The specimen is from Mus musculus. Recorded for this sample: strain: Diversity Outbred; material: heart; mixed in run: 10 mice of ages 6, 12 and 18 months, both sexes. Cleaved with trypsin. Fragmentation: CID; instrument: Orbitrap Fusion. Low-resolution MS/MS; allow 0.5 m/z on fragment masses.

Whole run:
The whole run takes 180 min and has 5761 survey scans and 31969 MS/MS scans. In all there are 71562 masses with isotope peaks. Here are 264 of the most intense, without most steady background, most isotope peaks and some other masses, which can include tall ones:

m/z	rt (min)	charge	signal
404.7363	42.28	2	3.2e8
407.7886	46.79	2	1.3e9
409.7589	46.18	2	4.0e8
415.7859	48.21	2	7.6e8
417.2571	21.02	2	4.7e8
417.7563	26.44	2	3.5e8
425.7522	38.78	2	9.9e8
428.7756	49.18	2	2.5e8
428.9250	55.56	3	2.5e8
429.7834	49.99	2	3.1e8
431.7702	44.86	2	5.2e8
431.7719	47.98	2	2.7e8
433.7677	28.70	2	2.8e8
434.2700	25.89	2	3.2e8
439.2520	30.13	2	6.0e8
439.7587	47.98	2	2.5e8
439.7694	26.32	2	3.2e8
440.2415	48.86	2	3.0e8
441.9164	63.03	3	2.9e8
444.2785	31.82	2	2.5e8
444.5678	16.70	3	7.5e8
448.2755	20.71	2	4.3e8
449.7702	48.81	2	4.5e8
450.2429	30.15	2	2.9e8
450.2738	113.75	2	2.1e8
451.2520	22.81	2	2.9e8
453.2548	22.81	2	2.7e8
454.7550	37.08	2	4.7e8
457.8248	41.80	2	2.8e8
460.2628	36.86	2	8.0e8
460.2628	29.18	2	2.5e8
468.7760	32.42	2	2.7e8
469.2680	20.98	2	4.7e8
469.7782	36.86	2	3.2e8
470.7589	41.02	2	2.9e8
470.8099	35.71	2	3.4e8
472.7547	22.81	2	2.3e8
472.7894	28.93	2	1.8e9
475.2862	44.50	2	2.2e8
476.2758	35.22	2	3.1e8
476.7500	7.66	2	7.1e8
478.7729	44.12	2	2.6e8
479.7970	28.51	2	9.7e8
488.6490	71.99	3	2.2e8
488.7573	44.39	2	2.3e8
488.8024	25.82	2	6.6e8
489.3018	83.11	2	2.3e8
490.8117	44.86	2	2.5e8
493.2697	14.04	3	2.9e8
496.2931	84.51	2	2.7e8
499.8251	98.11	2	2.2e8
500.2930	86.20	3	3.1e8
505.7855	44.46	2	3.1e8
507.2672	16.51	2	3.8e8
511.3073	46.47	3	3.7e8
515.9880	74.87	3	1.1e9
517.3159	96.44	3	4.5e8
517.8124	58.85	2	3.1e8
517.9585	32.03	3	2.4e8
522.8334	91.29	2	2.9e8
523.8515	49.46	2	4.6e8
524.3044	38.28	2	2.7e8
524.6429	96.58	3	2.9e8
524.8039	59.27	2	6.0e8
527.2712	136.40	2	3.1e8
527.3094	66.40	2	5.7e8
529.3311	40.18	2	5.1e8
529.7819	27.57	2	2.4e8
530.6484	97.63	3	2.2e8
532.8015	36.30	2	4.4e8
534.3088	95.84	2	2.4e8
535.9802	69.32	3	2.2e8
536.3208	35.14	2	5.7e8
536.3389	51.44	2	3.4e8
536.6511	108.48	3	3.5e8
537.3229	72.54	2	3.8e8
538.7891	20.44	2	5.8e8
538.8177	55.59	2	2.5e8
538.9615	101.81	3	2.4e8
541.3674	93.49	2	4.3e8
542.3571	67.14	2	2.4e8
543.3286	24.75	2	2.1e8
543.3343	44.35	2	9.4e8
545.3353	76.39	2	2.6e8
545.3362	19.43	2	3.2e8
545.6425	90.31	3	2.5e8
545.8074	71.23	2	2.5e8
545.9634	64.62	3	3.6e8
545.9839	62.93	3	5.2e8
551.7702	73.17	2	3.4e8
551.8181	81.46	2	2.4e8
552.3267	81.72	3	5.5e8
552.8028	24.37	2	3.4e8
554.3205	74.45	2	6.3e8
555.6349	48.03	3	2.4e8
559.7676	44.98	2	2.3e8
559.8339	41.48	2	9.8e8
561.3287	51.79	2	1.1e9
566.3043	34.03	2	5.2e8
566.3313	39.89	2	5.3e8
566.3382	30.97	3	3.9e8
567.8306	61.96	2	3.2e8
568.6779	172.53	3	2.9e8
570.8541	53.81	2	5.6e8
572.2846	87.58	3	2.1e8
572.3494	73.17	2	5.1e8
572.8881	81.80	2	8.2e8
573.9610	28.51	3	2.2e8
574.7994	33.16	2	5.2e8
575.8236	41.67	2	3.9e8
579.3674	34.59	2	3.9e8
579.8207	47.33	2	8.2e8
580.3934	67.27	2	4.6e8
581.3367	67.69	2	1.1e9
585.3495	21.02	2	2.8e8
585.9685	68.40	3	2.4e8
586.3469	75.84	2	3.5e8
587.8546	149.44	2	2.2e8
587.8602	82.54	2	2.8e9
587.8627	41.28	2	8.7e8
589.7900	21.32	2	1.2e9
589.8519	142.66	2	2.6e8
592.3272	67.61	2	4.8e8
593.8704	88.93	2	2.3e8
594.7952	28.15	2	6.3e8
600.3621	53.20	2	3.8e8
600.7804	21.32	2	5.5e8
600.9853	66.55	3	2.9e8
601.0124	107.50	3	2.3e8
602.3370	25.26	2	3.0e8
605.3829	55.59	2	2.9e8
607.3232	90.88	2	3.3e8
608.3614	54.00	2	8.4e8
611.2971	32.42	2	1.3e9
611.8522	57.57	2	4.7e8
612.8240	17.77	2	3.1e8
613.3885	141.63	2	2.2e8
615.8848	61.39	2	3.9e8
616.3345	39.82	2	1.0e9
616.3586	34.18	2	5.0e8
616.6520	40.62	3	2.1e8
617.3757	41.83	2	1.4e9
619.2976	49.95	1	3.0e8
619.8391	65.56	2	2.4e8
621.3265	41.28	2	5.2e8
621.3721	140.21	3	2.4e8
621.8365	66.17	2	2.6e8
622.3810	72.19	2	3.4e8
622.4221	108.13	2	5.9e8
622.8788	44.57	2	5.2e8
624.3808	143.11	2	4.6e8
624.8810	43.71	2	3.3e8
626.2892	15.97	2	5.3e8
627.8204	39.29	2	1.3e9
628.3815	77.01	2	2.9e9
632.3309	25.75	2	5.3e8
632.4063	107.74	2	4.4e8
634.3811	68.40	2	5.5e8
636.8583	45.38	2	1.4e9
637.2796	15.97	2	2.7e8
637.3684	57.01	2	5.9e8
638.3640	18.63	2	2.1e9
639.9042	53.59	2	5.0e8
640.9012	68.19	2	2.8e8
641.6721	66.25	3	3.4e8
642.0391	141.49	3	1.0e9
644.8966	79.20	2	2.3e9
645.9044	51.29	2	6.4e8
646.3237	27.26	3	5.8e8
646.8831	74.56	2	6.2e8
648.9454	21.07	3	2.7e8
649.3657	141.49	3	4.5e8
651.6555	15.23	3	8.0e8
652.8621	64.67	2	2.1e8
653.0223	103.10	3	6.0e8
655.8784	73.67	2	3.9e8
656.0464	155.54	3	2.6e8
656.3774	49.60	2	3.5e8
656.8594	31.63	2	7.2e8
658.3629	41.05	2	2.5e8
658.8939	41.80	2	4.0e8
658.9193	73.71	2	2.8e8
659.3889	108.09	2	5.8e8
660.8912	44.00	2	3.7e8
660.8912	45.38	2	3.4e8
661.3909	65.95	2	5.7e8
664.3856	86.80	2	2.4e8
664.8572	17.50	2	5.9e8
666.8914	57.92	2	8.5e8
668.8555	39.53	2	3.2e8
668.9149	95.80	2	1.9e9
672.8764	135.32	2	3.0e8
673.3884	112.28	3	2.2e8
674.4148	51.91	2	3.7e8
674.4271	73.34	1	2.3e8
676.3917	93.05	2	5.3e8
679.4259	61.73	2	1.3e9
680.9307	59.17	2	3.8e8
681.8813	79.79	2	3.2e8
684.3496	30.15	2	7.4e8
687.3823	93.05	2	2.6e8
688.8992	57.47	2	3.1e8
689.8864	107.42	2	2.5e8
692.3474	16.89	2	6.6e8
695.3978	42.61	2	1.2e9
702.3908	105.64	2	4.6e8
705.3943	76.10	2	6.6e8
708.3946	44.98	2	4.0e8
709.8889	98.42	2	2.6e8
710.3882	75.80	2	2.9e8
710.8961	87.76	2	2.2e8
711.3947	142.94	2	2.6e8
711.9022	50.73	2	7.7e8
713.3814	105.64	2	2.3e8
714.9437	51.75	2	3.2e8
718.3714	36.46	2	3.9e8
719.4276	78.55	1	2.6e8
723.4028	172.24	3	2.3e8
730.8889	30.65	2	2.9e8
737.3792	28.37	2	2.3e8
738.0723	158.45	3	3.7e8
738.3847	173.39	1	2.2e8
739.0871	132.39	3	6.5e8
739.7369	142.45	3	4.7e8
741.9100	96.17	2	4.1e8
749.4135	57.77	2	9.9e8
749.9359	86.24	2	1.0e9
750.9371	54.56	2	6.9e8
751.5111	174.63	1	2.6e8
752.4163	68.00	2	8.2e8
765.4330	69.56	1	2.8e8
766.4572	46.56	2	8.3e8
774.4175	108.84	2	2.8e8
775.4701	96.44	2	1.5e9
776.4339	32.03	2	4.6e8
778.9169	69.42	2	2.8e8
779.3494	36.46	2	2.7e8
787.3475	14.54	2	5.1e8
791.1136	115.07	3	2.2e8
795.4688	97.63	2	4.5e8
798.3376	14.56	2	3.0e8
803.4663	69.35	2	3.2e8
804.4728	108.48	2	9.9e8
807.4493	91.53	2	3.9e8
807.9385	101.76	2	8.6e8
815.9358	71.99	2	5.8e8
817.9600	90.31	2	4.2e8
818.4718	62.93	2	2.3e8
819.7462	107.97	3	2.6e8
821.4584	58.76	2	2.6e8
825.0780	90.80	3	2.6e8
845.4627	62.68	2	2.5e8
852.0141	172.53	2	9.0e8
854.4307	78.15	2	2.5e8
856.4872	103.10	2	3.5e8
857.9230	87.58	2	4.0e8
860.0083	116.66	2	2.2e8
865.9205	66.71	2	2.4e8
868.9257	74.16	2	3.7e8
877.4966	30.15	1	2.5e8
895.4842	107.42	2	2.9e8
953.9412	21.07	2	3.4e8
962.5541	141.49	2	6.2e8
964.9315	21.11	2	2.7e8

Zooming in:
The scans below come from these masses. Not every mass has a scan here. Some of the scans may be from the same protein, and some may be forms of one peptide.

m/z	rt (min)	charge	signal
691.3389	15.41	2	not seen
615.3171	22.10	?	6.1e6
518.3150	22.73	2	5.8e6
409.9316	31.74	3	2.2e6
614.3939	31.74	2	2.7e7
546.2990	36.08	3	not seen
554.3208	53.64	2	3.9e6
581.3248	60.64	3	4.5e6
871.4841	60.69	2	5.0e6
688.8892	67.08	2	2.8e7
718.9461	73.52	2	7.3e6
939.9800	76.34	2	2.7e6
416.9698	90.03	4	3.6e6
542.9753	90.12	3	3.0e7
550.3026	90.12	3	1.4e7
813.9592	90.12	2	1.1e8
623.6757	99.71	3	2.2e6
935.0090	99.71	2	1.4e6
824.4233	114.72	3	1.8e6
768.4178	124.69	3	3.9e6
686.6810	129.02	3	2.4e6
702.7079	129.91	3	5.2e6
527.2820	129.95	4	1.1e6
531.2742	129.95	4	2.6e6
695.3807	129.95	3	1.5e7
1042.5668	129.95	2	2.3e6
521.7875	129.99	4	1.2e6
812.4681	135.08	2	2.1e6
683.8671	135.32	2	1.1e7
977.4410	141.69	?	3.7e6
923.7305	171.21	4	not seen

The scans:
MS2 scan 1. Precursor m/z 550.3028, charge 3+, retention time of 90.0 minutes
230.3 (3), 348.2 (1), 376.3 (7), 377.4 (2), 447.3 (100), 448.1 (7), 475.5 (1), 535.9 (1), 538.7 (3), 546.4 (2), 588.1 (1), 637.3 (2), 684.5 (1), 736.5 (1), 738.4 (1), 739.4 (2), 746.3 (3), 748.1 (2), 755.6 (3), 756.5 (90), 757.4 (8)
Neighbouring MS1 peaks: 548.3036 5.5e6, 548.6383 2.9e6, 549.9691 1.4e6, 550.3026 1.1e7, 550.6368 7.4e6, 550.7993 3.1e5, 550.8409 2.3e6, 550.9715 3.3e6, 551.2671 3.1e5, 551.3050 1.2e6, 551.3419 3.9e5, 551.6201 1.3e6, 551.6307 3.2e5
Peptide: [+229.1629]-FYTDPVEAVK[+229.1629], carrying a sodium ion in place of a proton (+21.982 Da) at an undetermined site, 90%
From: Succinyl-CoA:3-ketoacid coenzyme A transferase 1, mitochondrial (Oxct1, Q9D0K2)
Annotated peaks:
376.3 → y1
447.3 → y6^2
739.4 → b4-NH3
756.5 → b4
757.4 → b4 iso1

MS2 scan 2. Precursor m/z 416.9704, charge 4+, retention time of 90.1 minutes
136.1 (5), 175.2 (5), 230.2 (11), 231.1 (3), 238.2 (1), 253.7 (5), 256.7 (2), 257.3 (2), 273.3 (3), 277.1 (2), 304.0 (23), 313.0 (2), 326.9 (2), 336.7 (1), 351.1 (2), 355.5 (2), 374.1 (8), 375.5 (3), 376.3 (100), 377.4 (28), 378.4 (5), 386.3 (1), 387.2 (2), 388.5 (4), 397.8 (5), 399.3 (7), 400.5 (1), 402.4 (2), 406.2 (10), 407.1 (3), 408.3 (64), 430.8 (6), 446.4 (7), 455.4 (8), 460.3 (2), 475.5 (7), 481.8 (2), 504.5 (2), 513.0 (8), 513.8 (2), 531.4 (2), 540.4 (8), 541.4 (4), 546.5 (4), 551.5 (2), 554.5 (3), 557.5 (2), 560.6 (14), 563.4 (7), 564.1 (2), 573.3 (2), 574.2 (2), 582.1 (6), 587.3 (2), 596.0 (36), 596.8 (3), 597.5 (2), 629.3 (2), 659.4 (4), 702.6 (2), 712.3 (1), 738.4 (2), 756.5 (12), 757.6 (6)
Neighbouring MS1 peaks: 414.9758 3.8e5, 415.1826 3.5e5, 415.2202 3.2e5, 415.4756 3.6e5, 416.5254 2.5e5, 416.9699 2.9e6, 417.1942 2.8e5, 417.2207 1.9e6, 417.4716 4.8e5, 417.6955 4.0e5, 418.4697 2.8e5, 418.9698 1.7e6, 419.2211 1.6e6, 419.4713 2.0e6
Compared with scan 1, the neutral mass is about 15.97 Da heavier. Shared peaks include that scan's b4 and y1. Moved by the same mass, divided by the ion's charge: scan 1's y6^2 to 455.4.
Peptide: [+229.1629]-FYTDPVEAVK[+229.1629], carrying a calcium ion in place of two protons (+37.947 Da) at an undetermined site, 90%
From: Succinyl-CoA:3-ketoacid coenzyme A transferase 1, mitochondrial (Oxct1, Q9D0K2)
Annotated peaks:
136.1 → imm. Y
376.3 → y1
455.4 → y6^2
475.5 → y2
513.0 → y7^2
540.4 → b2
546.5 → y3
560.6 → b7^2
563.4 → y8^2
596.0 → b8^2
756.5 → b4
757.6 → b4 iso1

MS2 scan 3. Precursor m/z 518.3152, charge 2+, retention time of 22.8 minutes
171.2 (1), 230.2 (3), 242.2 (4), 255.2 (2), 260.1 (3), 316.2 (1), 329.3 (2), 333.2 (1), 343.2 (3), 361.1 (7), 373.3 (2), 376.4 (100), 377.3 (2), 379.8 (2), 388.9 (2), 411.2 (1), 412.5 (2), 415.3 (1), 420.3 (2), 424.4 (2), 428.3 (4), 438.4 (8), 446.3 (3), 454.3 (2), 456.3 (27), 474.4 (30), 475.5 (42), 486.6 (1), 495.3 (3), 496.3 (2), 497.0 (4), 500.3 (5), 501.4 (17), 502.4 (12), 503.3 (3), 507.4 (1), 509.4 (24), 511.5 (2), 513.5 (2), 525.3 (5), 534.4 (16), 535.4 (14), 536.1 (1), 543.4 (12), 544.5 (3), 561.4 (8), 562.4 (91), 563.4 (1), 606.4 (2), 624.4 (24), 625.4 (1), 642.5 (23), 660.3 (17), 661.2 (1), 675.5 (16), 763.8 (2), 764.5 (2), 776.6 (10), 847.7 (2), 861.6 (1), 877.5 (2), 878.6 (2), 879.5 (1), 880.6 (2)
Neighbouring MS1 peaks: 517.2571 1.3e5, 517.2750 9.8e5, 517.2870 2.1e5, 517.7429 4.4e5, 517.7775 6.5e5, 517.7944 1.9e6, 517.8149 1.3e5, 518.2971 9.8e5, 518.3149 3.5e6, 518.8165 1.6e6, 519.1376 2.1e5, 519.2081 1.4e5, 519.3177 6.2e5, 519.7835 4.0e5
Peptide: TSATLSVK[+229.1629], 99%
From: Obscurin (Obscn, A2AAJ9)
Annotated peaks:
242.2 → b3-H2O
260.1 → b3
343.2 → b4-H2O
361.1 → b4
376.4 → y1
377.3 → y1 iso1
446.3 → a5
456.3 → b5-H2O
474.4 → b5
475.5 → y2
509.4 → prec-H2O^2
543.4 → b6-H2O
561.4 → b6
562.4 → y3
563.4 → y3 iso1
642.5 → b7-H2O
660.3 → b7
661.2 → b7 iso1
675.5 → y4
776.6 → y5

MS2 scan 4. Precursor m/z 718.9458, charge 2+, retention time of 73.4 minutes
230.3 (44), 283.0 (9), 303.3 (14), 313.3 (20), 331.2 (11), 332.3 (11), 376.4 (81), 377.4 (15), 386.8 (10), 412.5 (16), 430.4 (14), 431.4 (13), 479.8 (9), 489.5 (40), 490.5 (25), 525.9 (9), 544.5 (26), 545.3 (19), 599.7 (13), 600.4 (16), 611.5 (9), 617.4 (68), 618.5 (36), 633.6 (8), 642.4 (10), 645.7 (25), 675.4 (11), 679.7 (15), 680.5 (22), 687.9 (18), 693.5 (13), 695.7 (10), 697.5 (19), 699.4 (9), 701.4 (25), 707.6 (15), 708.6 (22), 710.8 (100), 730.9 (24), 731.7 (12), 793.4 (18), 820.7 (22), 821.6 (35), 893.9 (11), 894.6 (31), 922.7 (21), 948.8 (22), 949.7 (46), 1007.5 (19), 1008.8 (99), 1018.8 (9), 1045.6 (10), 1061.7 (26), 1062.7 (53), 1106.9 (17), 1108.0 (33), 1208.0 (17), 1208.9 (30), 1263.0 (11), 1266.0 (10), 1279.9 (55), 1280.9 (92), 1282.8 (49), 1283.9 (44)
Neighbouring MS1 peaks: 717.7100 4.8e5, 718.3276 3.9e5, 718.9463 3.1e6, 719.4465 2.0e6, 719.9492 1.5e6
Peptide: [+229.1629]-TVNYIQLK[+229.1629], 99%
From: Twinfilin-2 (Twf2, Q9Z0P5)
Annotated peaks:
303.3 → a1
331.2 → b1
376.4 → y1
377.4 → y1 iso1
412.5 → b2-H2O
430.4 → b2
489.5 → y2
544.5 → b3
599.7 → y3-H2O
600.4 → y3-NH3
617.4 → y3
618.5 → y3 iso1
707.6 → b4
820.7 → b5
948.8 → b6
1007.5 → y6
1061.7 → b7
1106.9 → y7

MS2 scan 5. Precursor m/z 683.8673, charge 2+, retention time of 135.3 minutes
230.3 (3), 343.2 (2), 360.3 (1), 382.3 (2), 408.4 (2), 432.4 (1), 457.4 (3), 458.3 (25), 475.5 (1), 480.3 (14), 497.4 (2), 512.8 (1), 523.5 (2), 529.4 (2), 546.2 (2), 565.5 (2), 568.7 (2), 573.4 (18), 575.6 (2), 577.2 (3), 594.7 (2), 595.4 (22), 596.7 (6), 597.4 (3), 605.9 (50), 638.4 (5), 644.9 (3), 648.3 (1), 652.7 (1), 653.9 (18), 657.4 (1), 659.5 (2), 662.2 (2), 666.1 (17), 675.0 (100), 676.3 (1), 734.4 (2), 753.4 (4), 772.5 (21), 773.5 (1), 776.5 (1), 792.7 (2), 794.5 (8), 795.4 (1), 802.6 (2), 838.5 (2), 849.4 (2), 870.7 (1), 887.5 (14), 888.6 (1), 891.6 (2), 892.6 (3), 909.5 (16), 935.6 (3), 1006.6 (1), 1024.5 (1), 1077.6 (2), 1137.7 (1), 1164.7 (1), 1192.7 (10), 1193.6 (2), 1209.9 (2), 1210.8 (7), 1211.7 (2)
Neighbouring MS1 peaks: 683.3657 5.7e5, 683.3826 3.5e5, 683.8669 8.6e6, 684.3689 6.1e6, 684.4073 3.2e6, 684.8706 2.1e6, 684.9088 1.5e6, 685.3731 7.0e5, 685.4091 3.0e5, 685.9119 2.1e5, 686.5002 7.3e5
Peptide: [+229.1629]-LDDLINWAR and a sodium ion in place of a proton (+21.982 Da), position not fixed by the fragments, 90%
From: NADH dehydrogenase [ubiquinone] iron-sulfur protein 7, mitochondrial (Ndufs7, Q9DC70)
Annotated peaks:
458.3 → b2
595.4 → b3
659.5 → y5
675.0 → prec-H2O^2
772.5 → y6
773.5 → y6 iso1
891.6 → y7-H2O
892.6 → y7-NH3
909.5 → y7
935.6 → b6
1192.7 → b8
1193.6 → b8 iso1

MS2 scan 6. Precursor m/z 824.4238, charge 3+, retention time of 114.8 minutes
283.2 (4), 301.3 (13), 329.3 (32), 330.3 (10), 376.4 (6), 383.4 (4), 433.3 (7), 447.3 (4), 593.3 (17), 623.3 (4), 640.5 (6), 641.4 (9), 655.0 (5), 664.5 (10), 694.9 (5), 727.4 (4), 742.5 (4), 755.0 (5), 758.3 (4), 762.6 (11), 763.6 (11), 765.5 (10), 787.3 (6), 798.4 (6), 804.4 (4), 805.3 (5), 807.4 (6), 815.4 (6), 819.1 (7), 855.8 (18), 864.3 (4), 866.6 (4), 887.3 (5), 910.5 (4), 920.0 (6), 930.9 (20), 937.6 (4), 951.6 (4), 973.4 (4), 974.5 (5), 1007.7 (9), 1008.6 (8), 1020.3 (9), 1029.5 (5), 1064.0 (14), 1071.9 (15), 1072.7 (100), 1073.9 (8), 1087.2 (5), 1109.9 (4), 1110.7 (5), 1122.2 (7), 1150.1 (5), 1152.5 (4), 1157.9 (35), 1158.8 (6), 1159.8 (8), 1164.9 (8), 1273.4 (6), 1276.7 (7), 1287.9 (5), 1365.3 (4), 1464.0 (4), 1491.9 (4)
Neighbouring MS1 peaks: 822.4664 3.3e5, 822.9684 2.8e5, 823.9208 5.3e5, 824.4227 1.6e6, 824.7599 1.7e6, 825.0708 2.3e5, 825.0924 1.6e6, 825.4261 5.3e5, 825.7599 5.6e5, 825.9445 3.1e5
Peptide: [+229.1629]-VPNAMSVNDEVLSVTAC[+57.0215]GK[+229.1629] with a sodium ion in place of a proton (+21.982 Da); the site is not settled, 90%
From: Murinoglobulin-1 (Mug1, P28665)
Annotated peaks:
301.3 → a1
329.3 → b1
376.4 → y1
383.4 → y5^2
433.3 → y2
593.3 → y3
655.0 → b10^2
664.5 → y4
742.5 → b5
765.5 → y5
804.4 → b13^2
910.5 → b7-H2O
930.9 → y15^2 or b16-H2O^2
951.6 → y7
1020.3 → b17^2
1071.9 → y18^2

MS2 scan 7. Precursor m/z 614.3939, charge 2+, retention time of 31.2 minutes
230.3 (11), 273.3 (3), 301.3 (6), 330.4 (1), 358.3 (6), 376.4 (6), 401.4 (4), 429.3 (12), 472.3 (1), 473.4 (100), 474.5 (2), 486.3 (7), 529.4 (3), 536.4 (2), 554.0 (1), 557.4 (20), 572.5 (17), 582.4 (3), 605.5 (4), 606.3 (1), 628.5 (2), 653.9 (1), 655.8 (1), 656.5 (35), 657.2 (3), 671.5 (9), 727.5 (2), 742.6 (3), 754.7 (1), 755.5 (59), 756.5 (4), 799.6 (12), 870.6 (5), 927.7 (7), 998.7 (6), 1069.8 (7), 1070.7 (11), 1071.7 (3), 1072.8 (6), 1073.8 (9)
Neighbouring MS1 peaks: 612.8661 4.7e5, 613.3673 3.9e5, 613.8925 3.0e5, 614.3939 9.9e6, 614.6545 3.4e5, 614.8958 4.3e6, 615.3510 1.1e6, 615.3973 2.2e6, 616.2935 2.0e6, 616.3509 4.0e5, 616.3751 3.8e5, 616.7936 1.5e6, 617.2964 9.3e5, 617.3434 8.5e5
Peptide: [+229.1629]-AGAGAVVPK[+229.1629], 99%
From: NADH dehydrogenase [ubiquinone] iron-sulfur protein 7, mitochondrial (Ndufs7, Q9DC70)
Annotated peaks:
273.3 → a1
301.3 → b1
330.4 → a2
358.3 → b2
376.4 → y1
401.4 → a3
429.3 → b3
473.4 → y2
474.5 → y2 iso1
486.3 → b4
529.4 → a5
557.4 → b5
572.5 → y3
605.5 → prec-H2O^2
656.5 → b6
671.5 → y4
727.5 → a7
742.6 → y5
755.5 → b7
756.5 → b7 iso1
799.6 → y6
870.6 → y7
927.7 → y8

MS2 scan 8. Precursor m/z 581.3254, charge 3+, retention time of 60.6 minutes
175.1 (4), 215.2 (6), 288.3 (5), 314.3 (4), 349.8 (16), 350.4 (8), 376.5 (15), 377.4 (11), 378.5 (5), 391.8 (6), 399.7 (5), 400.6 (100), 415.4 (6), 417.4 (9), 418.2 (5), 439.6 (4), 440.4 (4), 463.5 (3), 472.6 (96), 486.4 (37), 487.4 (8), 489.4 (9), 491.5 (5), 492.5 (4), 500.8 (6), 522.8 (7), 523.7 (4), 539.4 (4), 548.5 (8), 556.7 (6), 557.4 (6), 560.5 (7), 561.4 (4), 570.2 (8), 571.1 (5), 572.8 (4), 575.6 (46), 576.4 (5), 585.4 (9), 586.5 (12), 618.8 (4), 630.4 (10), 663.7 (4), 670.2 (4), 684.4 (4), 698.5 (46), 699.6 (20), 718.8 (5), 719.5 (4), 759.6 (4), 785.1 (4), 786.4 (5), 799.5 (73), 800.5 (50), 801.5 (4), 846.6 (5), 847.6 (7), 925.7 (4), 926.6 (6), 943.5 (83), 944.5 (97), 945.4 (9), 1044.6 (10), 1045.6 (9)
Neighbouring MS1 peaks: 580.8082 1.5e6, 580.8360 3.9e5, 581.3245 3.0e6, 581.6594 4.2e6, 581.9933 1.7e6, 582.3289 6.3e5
Peptide: [+229.1629]-NAAVLTPSENVEIR, 99%
From: Obscurin (Obscn, A2AAJ9)
Annotated peaks:
288.3 → y2
349.8 → b5^2
400.6 → b6^2
415.4 → b2
417.4 → y3
472.6 → y8^2
486.4 → b3
487.4 → b3 iso1
522.8 → y9^2
575.6 → prec-H2O^3
585.4 → b4
630.4 → y5
698.5 → b5
699.6 → b5 iso1
759.6 → y6
799.5 → b6
846.6 → y7
943.5 → y8
1044.6 → y9

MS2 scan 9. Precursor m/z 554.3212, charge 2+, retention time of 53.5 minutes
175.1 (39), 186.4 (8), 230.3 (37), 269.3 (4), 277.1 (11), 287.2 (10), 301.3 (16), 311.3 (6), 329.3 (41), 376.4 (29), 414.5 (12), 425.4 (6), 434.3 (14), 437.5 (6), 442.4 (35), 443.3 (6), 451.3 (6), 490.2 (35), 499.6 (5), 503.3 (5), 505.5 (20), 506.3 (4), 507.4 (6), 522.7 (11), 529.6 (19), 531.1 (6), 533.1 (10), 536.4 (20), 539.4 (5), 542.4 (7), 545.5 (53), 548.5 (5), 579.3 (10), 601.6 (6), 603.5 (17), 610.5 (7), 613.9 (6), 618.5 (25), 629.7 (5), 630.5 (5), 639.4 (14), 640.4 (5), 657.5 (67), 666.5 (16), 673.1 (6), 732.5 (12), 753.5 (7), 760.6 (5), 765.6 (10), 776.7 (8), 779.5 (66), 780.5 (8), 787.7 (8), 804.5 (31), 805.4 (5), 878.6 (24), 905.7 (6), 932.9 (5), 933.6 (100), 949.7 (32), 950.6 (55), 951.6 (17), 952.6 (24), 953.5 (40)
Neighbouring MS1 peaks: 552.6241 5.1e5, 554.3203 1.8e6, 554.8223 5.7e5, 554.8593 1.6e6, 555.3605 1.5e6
Peptide: [+229.1629]-VLSQFER, 99%
From: Sodium channel protein type 7 subunit alpha (Scn7a, B1AYL1)
Annotated peaks:
175.1 → y1
287.2 → y2-NH3
301.3 → a1
329.3 → b1
414.5 → a2
425.4 → b2-NH3
434.3 → y3-NH3
442.4 → b2
443.3 → b2 iso1
451.3 → y3
529.6 → b3
545.5 → prec-H2O^2
579.3 → y4
639.4 → b4-H2O
657.5 → b4
666.5 → y5
779.5 → y6
780.5 → y6 iso1
804.5 → b5
805.4 → b5 iso1
905.7 → a6
933.6 → b6

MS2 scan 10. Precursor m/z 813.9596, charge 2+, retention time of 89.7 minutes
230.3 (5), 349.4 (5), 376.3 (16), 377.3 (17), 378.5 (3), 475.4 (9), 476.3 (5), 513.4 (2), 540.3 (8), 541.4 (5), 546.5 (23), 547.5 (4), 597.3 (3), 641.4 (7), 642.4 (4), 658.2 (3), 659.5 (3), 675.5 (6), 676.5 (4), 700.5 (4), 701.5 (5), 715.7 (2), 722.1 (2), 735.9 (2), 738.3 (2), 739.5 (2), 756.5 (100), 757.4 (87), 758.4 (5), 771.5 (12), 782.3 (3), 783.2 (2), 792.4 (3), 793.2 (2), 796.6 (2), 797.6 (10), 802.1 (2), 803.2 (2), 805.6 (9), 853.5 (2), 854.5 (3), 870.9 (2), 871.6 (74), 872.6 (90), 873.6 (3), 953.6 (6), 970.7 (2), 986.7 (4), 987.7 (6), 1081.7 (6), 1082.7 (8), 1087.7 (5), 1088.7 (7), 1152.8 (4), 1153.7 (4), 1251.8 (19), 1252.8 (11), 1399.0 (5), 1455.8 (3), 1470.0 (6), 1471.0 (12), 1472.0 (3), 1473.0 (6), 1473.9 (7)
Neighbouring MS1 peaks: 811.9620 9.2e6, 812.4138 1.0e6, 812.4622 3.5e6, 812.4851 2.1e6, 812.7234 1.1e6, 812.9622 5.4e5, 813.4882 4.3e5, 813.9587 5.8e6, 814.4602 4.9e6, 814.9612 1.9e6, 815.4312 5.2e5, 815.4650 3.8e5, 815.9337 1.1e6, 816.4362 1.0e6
Relative to scan 2, this peptide measures about 37.95 Da lighter. Shared peaks include scan 2's b2, b4, y1, y2 and y3.
Peptide: [+229.1629]-FYTDPVEAVK[+229.1629], 99%
From: Succinyl-CoA:3-ketoacid coenzyme A transferase 1, mitochondrial (Oxct1, Q9D0K2)
Annotated peaks:
349.4 → a1
376.3 → y1
377.3 → b1
475.4 → y2
540.3 → b2
546.5 → y3
547.5 → y3 iso1
641.4 → b3
675.5 → y4
738.3 → b4-H2O
756.5 → b4
853.5 → b5
854.5 → y6-NH3
871.6 → y6
986.7 → y7
1081.7 → b7
1087.7 → y8
1152.8 → b8
1251.8 → b9
1252.8 → b9 iso1

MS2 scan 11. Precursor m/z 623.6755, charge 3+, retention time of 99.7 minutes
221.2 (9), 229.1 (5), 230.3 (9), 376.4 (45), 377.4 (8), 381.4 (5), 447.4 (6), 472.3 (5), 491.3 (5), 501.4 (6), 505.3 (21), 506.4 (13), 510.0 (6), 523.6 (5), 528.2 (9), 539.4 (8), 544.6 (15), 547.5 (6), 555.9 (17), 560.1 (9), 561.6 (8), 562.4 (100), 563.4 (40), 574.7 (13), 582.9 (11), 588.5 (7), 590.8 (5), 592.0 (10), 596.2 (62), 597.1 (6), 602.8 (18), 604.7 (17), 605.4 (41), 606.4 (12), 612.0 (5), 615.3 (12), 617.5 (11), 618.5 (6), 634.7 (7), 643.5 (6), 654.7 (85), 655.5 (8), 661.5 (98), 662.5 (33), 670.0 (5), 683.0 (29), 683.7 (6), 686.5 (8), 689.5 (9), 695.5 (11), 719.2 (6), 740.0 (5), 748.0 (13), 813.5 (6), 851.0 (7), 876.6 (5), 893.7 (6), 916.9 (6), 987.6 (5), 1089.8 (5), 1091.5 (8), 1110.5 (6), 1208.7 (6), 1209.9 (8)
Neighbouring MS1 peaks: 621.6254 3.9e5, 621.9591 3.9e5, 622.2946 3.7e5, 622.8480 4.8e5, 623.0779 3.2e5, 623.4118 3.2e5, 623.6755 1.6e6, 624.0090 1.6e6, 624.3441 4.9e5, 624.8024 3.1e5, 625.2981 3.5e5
Peptide: [+229.1629]-SFPQGFDTVVGEK[+229.1629], 99%
From: ATP-binding cassette sub-family B member 10, mitochondrial (Abcb10, Q9JI39)
Annotated peaks:
376.4 → y1
377.4 → y1 iso1
505.3 → y2
562.4 → y3
563.4 → y3 iso1
590.8 → y9^2
596.2 → b9-H2O^2
643.5 → y4-H2O
654.7 → b10^2
661.5 → y4
662.5 → y4 iso1
683.0 → b11^2
689.5 → b4
893.7 → b6
1208.7 → b9

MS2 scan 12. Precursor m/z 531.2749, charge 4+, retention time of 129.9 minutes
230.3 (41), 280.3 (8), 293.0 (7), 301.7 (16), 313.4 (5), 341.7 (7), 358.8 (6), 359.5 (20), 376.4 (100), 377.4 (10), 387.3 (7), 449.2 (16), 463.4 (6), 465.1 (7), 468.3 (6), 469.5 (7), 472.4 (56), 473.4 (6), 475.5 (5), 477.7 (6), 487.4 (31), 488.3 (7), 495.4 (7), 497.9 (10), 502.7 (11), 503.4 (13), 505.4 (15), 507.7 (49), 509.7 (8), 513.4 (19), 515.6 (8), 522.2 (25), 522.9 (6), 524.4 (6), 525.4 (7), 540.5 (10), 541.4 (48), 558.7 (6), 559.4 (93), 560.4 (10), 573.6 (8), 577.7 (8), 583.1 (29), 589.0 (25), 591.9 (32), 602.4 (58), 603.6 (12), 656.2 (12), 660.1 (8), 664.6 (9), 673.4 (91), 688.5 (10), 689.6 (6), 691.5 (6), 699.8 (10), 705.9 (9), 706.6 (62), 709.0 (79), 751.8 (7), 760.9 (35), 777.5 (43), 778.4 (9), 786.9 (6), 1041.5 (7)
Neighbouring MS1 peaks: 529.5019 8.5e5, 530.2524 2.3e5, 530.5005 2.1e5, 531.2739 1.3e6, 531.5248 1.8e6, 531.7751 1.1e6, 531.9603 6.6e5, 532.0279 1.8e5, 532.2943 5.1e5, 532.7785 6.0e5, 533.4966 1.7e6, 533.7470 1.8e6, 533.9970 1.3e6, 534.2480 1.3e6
Peptide: [+229.1629]-EISFAYEVLSNPEK[+229.1629] with a calcium ion in place of two protons (+37.947 Da) (unlocalised), 90%
From: DnaJ homolog subfamily A member 2 (Dnaja2, Q9QYJ0)
Annotated peaks:
280.3 → b3^2
358.8 → y4^2
376.4 → y1
377.4 → y1 iso1
472.4 → b2
473.4 → b2 iso1
487.4 → y2-H2O
488.3 → y2-H2O iso1
505.4 → y2
541.4 → b3-H2O
559.4 → b3
560.4 → b3 iso1
591.9 → y8^2
602.4 → y3
664.6 → y9-H2O^2
673.4 → y9^2
688.5 → b4-H2O
689.6 → b4-H2O iso1
706.6 → b4
709.0 → y10^2
760.9 → b11^2
777.5 → b5
778.4 → b5 iso1

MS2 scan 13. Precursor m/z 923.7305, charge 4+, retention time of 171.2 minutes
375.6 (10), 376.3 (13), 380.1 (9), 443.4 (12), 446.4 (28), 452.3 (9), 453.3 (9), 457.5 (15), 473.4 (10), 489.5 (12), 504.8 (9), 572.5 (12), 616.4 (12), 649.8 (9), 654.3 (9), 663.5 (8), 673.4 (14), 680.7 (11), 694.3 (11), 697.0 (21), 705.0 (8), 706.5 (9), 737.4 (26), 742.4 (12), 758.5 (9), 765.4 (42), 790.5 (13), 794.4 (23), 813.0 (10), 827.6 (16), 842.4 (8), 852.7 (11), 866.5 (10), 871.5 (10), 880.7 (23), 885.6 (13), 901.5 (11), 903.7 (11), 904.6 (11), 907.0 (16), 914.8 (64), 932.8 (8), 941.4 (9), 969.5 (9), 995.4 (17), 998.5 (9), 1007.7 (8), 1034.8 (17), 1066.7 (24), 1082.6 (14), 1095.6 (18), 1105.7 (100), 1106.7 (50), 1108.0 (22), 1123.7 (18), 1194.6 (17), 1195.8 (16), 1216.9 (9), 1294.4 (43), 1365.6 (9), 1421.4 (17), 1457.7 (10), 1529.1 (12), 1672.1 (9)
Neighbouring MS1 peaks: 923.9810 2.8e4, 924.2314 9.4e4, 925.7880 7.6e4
Peptide: [+229.1629]-TSATLSIMAPQVVFQQPLQNLQAEEGSM[+15.9949]ASLR isolated at M+1, 95%
From: Obscurin (Obscn, A2AAJ9)
Annotated peaks:
446.4 → y4
489.5 → b3
737.4 → y7
765.4 → b13^2
790.5 → b6
866.5 → y8
880.7 → y16^2
885.6 → b7-H2O
903.7 → b7
995.4 → y9
1034.8 → b8
1066.7 → y10
1105.7 → b9
1106.7 → b9 iso1
1194.6 → y11
1529.1 → b13
1672.1 → y31-H2O^2

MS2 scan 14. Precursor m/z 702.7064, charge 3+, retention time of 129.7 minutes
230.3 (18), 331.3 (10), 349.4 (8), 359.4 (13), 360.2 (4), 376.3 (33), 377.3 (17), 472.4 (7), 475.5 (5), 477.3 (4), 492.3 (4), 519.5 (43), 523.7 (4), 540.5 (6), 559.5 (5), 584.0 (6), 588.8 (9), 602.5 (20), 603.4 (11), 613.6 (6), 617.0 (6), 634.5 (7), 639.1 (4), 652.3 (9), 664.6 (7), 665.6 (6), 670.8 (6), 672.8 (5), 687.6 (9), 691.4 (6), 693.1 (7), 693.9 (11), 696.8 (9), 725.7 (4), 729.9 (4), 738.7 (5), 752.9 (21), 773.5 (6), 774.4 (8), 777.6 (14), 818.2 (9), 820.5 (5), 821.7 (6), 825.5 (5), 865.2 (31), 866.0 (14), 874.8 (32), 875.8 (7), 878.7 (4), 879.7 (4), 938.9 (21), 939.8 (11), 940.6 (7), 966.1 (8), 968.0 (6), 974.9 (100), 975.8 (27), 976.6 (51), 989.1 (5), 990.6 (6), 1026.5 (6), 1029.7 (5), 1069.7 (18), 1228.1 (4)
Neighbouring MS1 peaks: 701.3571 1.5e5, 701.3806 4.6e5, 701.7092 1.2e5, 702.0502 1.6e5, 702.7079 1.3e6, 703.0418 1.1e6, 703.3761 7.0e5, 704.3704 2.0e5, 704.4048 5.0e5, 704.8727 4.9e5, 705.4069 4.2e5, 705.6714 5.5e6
Against scan 12, this peptide measures about 15.97 Da lighter. The peaks in common include that scan's b2, b3, b5 and y1. Shifted by that mass, divided by the ion's charge: scan 12's y8^2 to 584.0.
Peptide: [+229.1629]-EISFAYEVLSNPEK[+229.1629] and a sodium ion in place of a proton (+21.982 Da), position not fixed by the fragments, 90%
From: DnaJ homolog subfamily A member 2 (Dnaja2, Q9QYJ0)
Annotated peaks:
331.3 → a1
359.4 → b1
360.2 → b1 iso1
376.3 → y1
472.4 → b2
519.5 → y7^2
559.5 → b3
584.0 → y8^2
696.8 → prec-H2O^3
774.4 → y11^2
777.6 → b5
818.2 → y12^2
825.5 → y5
874.8 → y13^2
1069.7 → b7

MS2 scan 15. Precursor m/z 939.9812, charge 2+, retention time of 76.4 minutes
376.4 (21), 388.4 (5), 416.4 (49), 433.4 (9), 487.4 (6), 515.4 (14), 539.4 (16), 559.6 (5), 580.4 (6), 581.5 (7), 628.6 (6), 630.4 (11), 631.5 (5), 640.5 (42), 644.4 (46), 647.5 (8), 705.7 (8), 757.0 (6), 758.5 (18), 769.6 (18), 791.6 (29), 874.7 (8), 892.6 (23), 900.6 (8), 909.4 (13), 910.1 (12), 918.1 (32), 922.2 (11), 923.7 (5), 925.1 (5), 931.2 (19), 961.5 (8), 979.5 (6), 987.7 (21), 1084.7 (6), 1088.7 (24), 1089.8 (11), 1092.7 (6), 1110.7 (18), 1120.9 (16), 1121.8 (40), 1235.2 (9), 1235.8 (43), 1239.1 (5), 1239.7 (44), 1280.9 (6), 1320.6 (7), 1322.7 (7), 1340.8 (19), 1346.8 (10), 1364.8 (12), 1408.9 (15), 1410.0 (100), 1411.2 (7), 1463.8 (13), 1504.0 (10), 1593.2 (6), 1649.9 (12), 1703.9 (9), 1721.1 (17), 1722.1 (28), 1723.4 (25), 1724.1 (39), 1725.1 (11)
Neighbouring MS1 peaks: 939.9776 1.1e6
Peptide: [+229.1629]-GEVEFTSMETYK[+229.1629], 99%
From: D-beta-hydroxybutyrate dehydrogenase, mitochondrial (Bdh1, Q80XN0)
Annotated peaks:
376.4 → y1
388.4 → a2
416.4 → b2
487.4 → a3
515.4 → b3
539.4 → y2
640.5 → y3
644.4 → b4
769.6 → y4
791.6 → b5
892.6 → b6
900.6 → y5
931.2 → prec-H2O^2
979.5 → b7
987.7 → y6
1088.7 → y7
1089.8 → y7 iso1
1092.7 → b8-H2O
1110.7 → b8
1235.8 → y8
1239.7 → b9
1322.7 → b10-H2O
1340.8 → b10
1346.8 → y9-H2O
1364.8 → y9
1463.8 → y10
1504.0 → b11

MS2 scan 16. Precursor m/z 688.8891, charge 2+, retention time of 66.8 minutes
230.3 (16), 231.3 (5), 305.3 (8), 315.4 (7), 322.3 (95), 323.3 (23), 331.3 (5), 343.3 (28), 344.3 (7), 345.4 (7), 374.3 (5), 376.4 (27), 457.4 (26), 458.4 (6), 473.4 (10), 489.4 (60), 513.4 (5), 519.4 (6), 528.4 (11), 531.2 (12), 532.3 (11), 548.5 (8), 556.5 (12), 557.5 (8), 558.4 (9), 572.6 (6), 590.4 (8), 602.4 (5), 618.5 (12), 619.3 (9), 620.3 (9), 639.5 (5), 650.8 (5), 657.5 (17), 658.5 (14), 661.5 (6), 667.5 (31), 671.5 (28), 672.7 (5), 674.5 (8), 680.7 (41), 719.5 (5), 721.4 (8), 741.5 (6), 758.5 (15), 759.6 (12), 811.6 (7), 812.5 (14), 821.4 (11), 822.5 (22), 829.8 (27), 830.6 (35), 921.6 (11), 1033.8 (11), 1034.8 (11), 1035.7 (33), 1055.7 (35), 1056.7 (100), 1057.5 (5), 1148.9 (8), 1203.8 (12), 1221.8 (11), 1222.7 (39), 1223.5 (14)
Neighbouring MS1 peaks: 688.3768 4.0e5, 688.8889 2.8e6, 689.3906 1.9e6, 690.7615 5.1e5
Peptide: [+229.1629]-LNVTTAPEFR, 99%
From: Cytochrome b-c1 complex subunit 2, mitochondrial (Uqcrc2, Q9DB77)
Annotated peaks:
305.3 → y2-NH3
315.4 → a1
322.3 → y2
343.3 → b1
457.4 → b2
458.4 → b2 iso1
528.4 → a3
531.2 → y4-NH3
548.5 → y4
556.5 → b3
602.4 → y5-NH3
639.5 → b4-H2O
657.5 → b4
741.5 → b5-NH3
758.5 → b5
811.6 → b6-H2O
812.5 → b6-NH3
821.4 → y7
1055.7 → b8

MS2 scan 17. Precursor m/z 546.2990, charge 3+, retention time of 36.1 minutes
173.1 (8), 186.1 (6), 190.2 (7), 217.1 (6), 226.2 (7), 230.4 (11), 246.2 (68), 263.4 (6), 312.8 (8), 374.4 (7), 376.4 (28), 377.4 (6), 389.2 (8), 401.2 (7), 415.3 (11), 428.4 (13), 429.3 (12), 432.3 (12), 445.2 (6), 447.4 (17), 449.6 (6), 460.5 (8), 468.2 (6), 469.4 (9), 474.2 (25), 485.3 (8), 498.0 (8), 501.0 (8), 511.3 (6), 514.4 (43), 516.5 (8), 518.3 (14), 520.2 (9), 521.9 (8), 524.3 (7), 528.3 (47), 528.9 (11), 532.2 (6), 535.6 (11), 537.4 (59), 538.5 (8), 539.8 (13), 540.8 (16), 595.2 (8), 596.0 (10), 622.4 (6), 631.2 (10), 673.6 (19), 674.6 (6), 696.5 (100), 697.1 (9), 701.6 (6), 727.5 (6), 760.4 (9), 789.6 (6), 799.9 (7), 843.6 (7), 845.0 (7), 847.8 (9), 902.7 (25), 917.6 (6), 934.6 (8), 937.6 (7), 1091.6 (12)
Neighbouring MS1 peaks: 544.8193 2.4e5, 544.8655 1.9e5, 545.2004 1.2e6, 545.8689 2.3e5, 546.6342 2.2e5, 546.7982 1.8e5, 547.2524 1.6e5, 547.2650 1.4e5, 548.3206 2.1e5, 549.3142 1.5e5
Peptide: none found

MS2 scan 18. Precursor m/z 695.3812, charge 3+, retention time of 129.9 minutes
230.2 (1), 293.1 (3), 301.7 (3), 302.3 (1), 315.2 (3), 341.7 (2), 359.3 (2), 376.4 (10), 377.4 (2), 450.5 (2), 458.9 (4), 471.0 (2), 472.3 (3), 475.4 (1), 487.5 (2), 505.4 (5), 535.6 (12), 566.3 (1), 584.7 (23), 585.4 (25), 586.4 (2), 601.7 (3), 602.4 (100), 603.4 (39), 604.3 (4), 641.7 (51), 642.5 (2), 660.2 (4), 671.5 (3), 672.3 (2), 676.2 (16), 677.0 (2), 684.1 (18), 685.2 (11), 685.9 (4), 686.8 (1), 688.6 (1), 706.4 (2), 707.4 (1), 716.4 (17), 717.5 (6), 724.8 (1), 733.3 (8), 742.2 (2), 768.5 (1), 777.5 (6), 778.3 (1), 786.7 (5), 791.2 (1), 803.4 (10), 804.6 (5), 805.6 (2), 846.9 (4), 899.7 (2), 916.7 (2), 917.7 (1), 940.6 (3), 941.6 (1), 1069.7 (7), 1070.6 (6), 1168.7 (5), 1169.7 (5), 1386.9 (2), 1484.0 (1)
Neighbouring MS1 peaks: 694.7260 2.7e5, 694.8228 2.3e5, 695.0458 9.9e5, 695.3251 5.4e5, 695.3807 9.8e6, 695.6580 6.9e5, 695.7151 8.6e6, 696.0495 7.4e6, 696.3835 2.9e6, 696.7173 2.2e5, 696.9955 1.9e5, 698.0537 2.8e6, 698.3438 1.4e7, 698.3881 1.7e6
Compared with scan 14, this peptide measures about 21.98 Da lighter. The peaks in common include scan 14's b2, b5, b7 and y1. Shifted by that mass: scan 14's y5 to 803.4.
Peptide: [+229.1629]-EISFAYEVLSNPEK[+229.1629], 99%
From: DnaJ homolog subfamily A member 2 (Dnaja2, Q9QYJ0)
Annotated peaks:
301.7 → y3^2
376.4 → y1
377.4 → y1 iso1
458.9 → y6^2
472.3 → b2
487.5 → y2-H2O
505.4 → y2
535.6 → b7^2
584.7 → b8^2
602.4 → y3
603.4 → y3 iso1
641.7 → b9^2
676.2 → b10-H2O^2
706.4 → b4
707.4 → b4 iso1
716.4 → y4
717.5 → y4 iso1
733.3 → b11-H2O^2 or b11-NH3^2
742.2 → b11^2
777.5 → b5
778.3 → b5 iso1
803.4 → y5
804.6 → y5 iso1
940.6 → b6
941.6 → b6 iso1
1069.7 → b7
1070.6 → b7 iso1
1168.7 → b8

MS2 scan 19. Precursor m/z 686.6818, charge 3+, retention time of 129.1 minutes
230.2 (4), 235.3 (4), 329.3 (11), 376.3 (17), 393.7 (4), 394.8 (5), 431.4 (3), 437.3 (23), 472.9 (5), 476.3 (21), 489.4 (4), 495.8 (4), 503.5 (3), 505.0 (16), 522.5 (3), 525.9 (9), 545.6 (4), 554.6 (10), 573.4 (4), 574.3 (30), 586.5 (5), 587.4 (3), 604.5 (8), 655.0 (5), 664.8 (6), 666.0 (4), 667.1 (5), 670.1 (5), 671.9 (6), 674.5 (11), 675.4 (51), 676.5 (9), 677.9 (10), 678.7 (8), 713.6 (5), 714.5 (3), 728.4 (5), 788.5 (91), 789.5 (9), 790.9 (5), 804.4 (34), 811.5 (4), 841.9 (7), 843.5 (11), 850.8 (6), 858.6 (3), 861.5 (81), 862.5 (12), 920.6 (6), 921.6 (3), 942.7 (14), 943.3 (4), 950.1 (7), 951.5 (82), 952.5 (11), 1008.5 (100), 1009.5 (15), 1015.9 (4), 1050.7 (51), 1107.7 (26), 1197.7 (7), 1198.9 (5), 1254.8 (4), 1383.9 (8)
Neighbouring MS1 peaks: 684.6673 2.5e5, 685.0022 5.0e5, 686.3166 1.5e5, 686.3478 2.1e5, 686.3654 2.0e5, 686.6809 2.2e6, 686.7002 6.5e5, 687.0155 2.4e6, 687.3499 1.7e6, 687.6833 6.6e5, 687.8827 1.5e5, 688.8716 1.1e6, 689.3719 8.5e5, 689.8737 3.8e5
Peptide: [+229.1629]-C[+57.0215]ITALYVFGETHFDR, 99%
From: Protein-cysteine N-palmitoyltransferase HHAT-like protein (Hhatl, Q9D1G3)
Annotated peaks:
431.4 → y7^2
437.3 → y3
476.3 → b6^2
495.8 → y8-H2O^2
503.5 → b2
505.0 → y8^2
525.9 → b7^2
554.6 → y9^2
574.3 → y4
586.5 → b3-H2O
604.5 → b3
675.4 → y5 or b4
788.5 → b5
789.5 → b5 iso1
804.4 → y6
811.5 → b12^2
843.5 → y7-H2O
861.5 → y7
862.5 → y7 iso1
942.7 → b14^2
951.5 → b6
952.5 → b6 iso1
1008.5 → y8
1009.5 → y8 iso1
1050.7 → b7
1107.7 → y9
1197.7 → b8
1198.9 → b8 iso1
1254.8 → b9
1383.9 → b10 or y11

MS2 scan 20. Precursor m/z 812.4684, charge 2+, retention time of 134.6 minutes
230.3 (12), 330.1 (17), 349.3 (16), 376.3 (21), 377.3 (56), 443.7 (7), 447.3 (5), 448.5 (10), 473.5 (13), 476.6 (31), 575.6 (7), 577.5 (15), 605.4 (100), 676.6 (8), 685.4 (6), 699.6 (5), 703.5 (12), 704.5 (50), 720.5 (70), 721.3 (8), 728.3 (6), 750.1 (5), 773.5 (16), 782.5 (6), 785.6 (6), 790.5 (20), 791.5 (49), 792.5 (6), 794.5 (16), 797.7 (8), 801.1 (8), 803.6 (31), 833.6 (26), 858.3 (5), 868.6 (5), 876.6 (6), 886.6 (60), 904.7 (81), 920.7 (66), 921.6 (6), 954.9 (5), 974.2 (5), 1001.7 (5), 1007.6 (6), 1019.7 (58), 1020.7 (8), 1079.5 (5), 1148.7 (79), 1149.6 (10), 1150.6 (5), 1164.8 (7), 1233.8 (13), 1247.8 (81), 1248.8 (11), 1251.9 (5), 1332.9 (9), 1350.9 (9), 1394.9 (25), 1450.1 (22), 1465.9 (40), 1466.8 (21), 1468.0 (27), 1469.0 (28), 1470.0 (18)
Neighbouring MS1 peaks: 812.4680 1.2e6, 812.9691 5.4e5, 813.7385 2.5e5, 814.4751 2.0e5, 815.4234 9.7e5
Peptide: [+229.1629]-FVEVSLPYSVVR, 99%
From: Murinoglobulin-1 (Mug1, P28665) (or a close relative)
Annotated peaks:
349.3 → a1
377.3 → b1
448.5 → a2
476.6 → b2
577.5 → a3
605.4 → b3
676.6 → a4
703.5 → y6-NH3
704.5 → b4
720.5 → y6
721.3 → y6 iso1
773.5 → b5-H2O
791.5 → b5
792.5 → b5 iso1
803.6 → prec-H2O^2
833.6 → y7
876.6 → a6
886.6 → b6-H2O
904.7 → b6
920.7 → y8
921.6 → y8 iso1
1019.7 → y9
1020.7 → y9 iso1
1148.7 → y10
1149.6 → y10 iso1
1164.8 → b8
1233.8 → b9-H2O
1247.8 → y11
1248.8 → y11 iso1
1251.9 → b9
1332.9 → b10-H2O
1350.9 → b10

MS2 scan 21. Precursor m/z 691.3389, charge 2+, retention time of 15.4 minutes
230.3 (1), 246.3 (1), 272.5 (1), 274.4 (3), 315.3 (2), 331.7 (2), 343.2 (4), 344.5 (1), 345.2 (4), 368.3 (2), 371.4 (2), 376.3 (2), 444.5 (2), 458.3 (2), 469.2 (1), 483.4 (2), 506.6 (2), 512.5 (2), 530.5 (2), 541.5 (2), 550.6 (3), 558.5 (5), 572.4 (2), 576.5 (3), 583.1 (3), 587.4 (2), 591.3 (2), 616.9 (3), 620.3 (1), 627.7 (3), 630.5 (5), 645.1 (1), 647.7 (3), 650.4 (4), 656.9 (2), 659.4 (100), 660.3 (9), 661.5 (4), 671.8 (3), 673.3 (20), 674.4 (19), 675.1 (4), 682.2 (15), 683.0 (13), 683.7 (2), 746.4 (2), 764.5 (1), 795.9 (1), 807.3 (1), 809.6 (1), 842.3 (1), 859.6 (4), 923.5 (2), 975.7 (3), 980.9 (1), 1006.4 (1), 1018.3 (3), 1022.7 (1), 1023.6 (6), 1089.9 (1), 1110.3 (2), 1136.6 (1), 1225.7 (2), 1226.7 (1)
Peptide: no reliable match

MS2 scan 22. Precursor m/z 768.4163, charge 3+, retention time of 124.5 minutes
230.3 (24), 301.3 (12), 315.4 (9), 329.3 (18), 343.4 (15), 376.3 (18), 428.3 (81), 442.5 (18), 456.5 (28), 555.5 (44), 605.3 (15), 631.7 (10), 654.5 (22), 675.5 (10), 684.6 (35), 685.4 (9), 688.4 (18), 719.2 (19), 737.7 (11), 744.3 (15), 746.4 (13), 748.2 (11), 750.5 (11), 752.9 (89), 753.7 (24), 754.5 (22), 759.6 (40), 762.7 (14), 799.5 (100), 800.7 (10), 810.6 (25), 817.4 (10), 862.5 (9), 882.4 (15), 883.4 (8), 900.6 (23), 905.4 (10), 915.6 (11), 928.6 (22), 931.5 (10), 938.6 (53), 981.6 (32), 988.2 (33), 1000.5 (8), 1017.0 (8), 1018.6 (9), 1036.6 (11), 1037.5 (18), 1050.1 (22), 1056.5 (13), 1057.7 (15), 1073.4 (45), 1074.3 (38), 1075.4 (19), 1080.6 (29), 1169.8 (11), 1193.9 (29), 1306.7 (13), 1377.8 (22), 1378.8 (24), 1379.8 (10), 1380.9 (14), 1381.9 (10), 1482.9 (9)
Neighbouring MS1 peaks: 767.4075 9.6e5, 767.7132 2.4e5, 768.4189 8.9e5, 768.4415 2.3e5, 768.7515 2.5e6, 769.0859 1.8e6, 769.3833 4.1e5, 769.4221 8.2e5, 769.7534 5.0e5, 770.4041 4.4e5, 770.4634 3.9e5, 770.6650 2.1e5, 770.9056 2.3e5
Peptide: unassigned

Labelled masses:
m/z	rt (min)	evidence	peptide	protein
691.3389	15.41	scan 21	unlabelled	-
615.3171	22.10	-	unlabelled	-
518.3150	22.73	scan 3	TSATLSVK[+229.1629]	Obscn
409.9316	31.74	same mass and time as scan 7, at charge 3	[+229.1629]-AGAGAVVPK[+229.1629]	Ndufs7
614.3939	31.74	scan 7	[+229.1629]-AGAGAVVPK[+229.1629]	Ndufs7
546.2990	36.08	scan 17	unlabelled	-
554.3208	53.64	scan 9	[+229.1629]-VLSQFER	Scn7a
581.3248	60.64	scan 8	[+229.1629]-NAAVLTPSENVEIR	Obscn
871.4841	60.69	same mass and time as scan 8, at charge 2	[+229.1629]-NAAVLTPSENVEIR	Obscn
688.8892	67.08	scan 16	[+229.1629]-LNVTTAPEFR	Uqcrc2
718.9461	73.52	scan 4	[+229.1629]-TVNYIQLK[+229.1629]	Twf2
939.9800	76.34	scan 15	[+229.1629]-GEVEFTSMETYK[+229.1629]	Bdh1
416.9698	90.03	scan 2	[+229.1629]-FYTDPVEAVK[+229.1629], carrying a calcium ion in place of two protons (+37.947 Da) at an undetermined site	Oxct1
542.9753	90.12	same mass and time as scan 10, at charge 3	[+229.1629]-FYTDPVEAVK[+229.1629]	Oxct1
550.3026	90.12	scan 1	[+229.1629]-FYTDPVEAVK[+229.1629] and a sodium ion in place of a proton (+21.982 Da), position not fixed by the fragments	Oxct1
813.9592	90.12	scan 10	[+229.1629]-FYTDPVEAVK[+229.1629]	Oxct1
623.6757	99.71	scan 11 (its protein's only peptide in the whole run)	[+229.1629]-SFPQGFDTVVGEK[+229.1629]	Abcb10 (rests on one peptide)
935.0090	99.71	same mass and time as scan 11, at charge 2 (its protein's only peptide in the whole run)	[+229.1629]-SFPQGFDTVVGEK[+229.1629]	Abcb10 (rests on one peptide)
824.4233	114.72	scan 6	[+229.1629]-VPNAMSVNDEVLSVTAC[+57.0215]GK[+229.1629] plus a sodium ion in place of a proton (+21.982 Da), site not determined	Mug1
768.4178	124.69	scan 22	unlabelled	-
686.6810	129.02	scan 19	[+229.1629]-C[+57.0215]ITALYVFGETHFDR	Hhatl
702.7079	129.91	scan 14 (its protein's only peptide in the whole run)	[+229.1629]-EISFAYEVLSNPEK[+229.1629] with a sodium ion in place of a proton (+21.982 Da) (unlocalised)	Dnaja2 (rests on one peptide)
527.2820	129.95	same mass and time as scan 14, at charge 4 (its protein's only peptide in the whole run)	[+229.1629]-EISFAYEVLSNPEK[+229.1629] plus a sodium ion in place of a proton (+21.982 Da), site not determined	Dnaja2 (rests on one peptide)
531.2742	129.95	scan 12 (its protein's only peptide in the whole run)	[+229.1629]-EISFAYEVLSNPEK[+229.1629] and a calcium ion in place of two protons (+37.947 Da), position not fixed by the fragments	Dnaja2 (rests on one peptide)
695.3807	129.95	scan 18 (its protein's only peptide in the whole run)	[+229.1629]-EISFAYEVLSNPEK[+229.1629]	Dnaja2 (rests on one peptide)
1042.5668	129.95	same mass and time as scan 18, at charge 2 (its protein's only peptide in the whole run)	[+229.1629]-EISFAYEVLSNPEK[+229.1629]	Dnaja2 (rests on one peptide)
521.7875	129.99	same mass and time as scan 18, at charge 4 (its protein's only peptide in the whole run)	[+229.1629]-EISFAYEVLSNPEK[+229.1629]	Dnaja2 (rests on one peptide)
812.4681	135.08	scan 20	[+229.1629]-FVEVSLPYSVVR	Mug1 (or a close relative)
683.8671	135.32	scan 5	[+229.1629]-LDDLINWAR with a sodium ion in place of a proton (+21.982 Da) (unlocalised)	Ndufs7
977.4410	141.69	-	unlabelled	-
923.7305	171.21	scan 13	[+229.1629]-TSATLSIMAPQVVFQQPLQNLQAEEGSM[+15.9949]ASLR isolated at M+1	Obscn

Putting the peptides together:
- Scans 3, 8 and 13: 3 peptides of Obscurin (Obscn, A2AAJ9). These scans cover residues 2456-2469, 4120-4127 and 4824-4855 of its 8886 residues.
- Scans 5 and 7: 2 peptides of NADH dehydrogenase [ubiquinone] iron-sulfur protein 7, mitochondrial (Ndufs7, Q9DC70). These scans cover residues 54-62 and 78-86 of its 224 residues.
- Scans 6 and 20: 2 peptides of Murinoglobulin-1 (Mug1, P28665). These scans cover residues 235-253 and 795-806 of its 1476 residues. 1 of the peptides could also come from a close relative.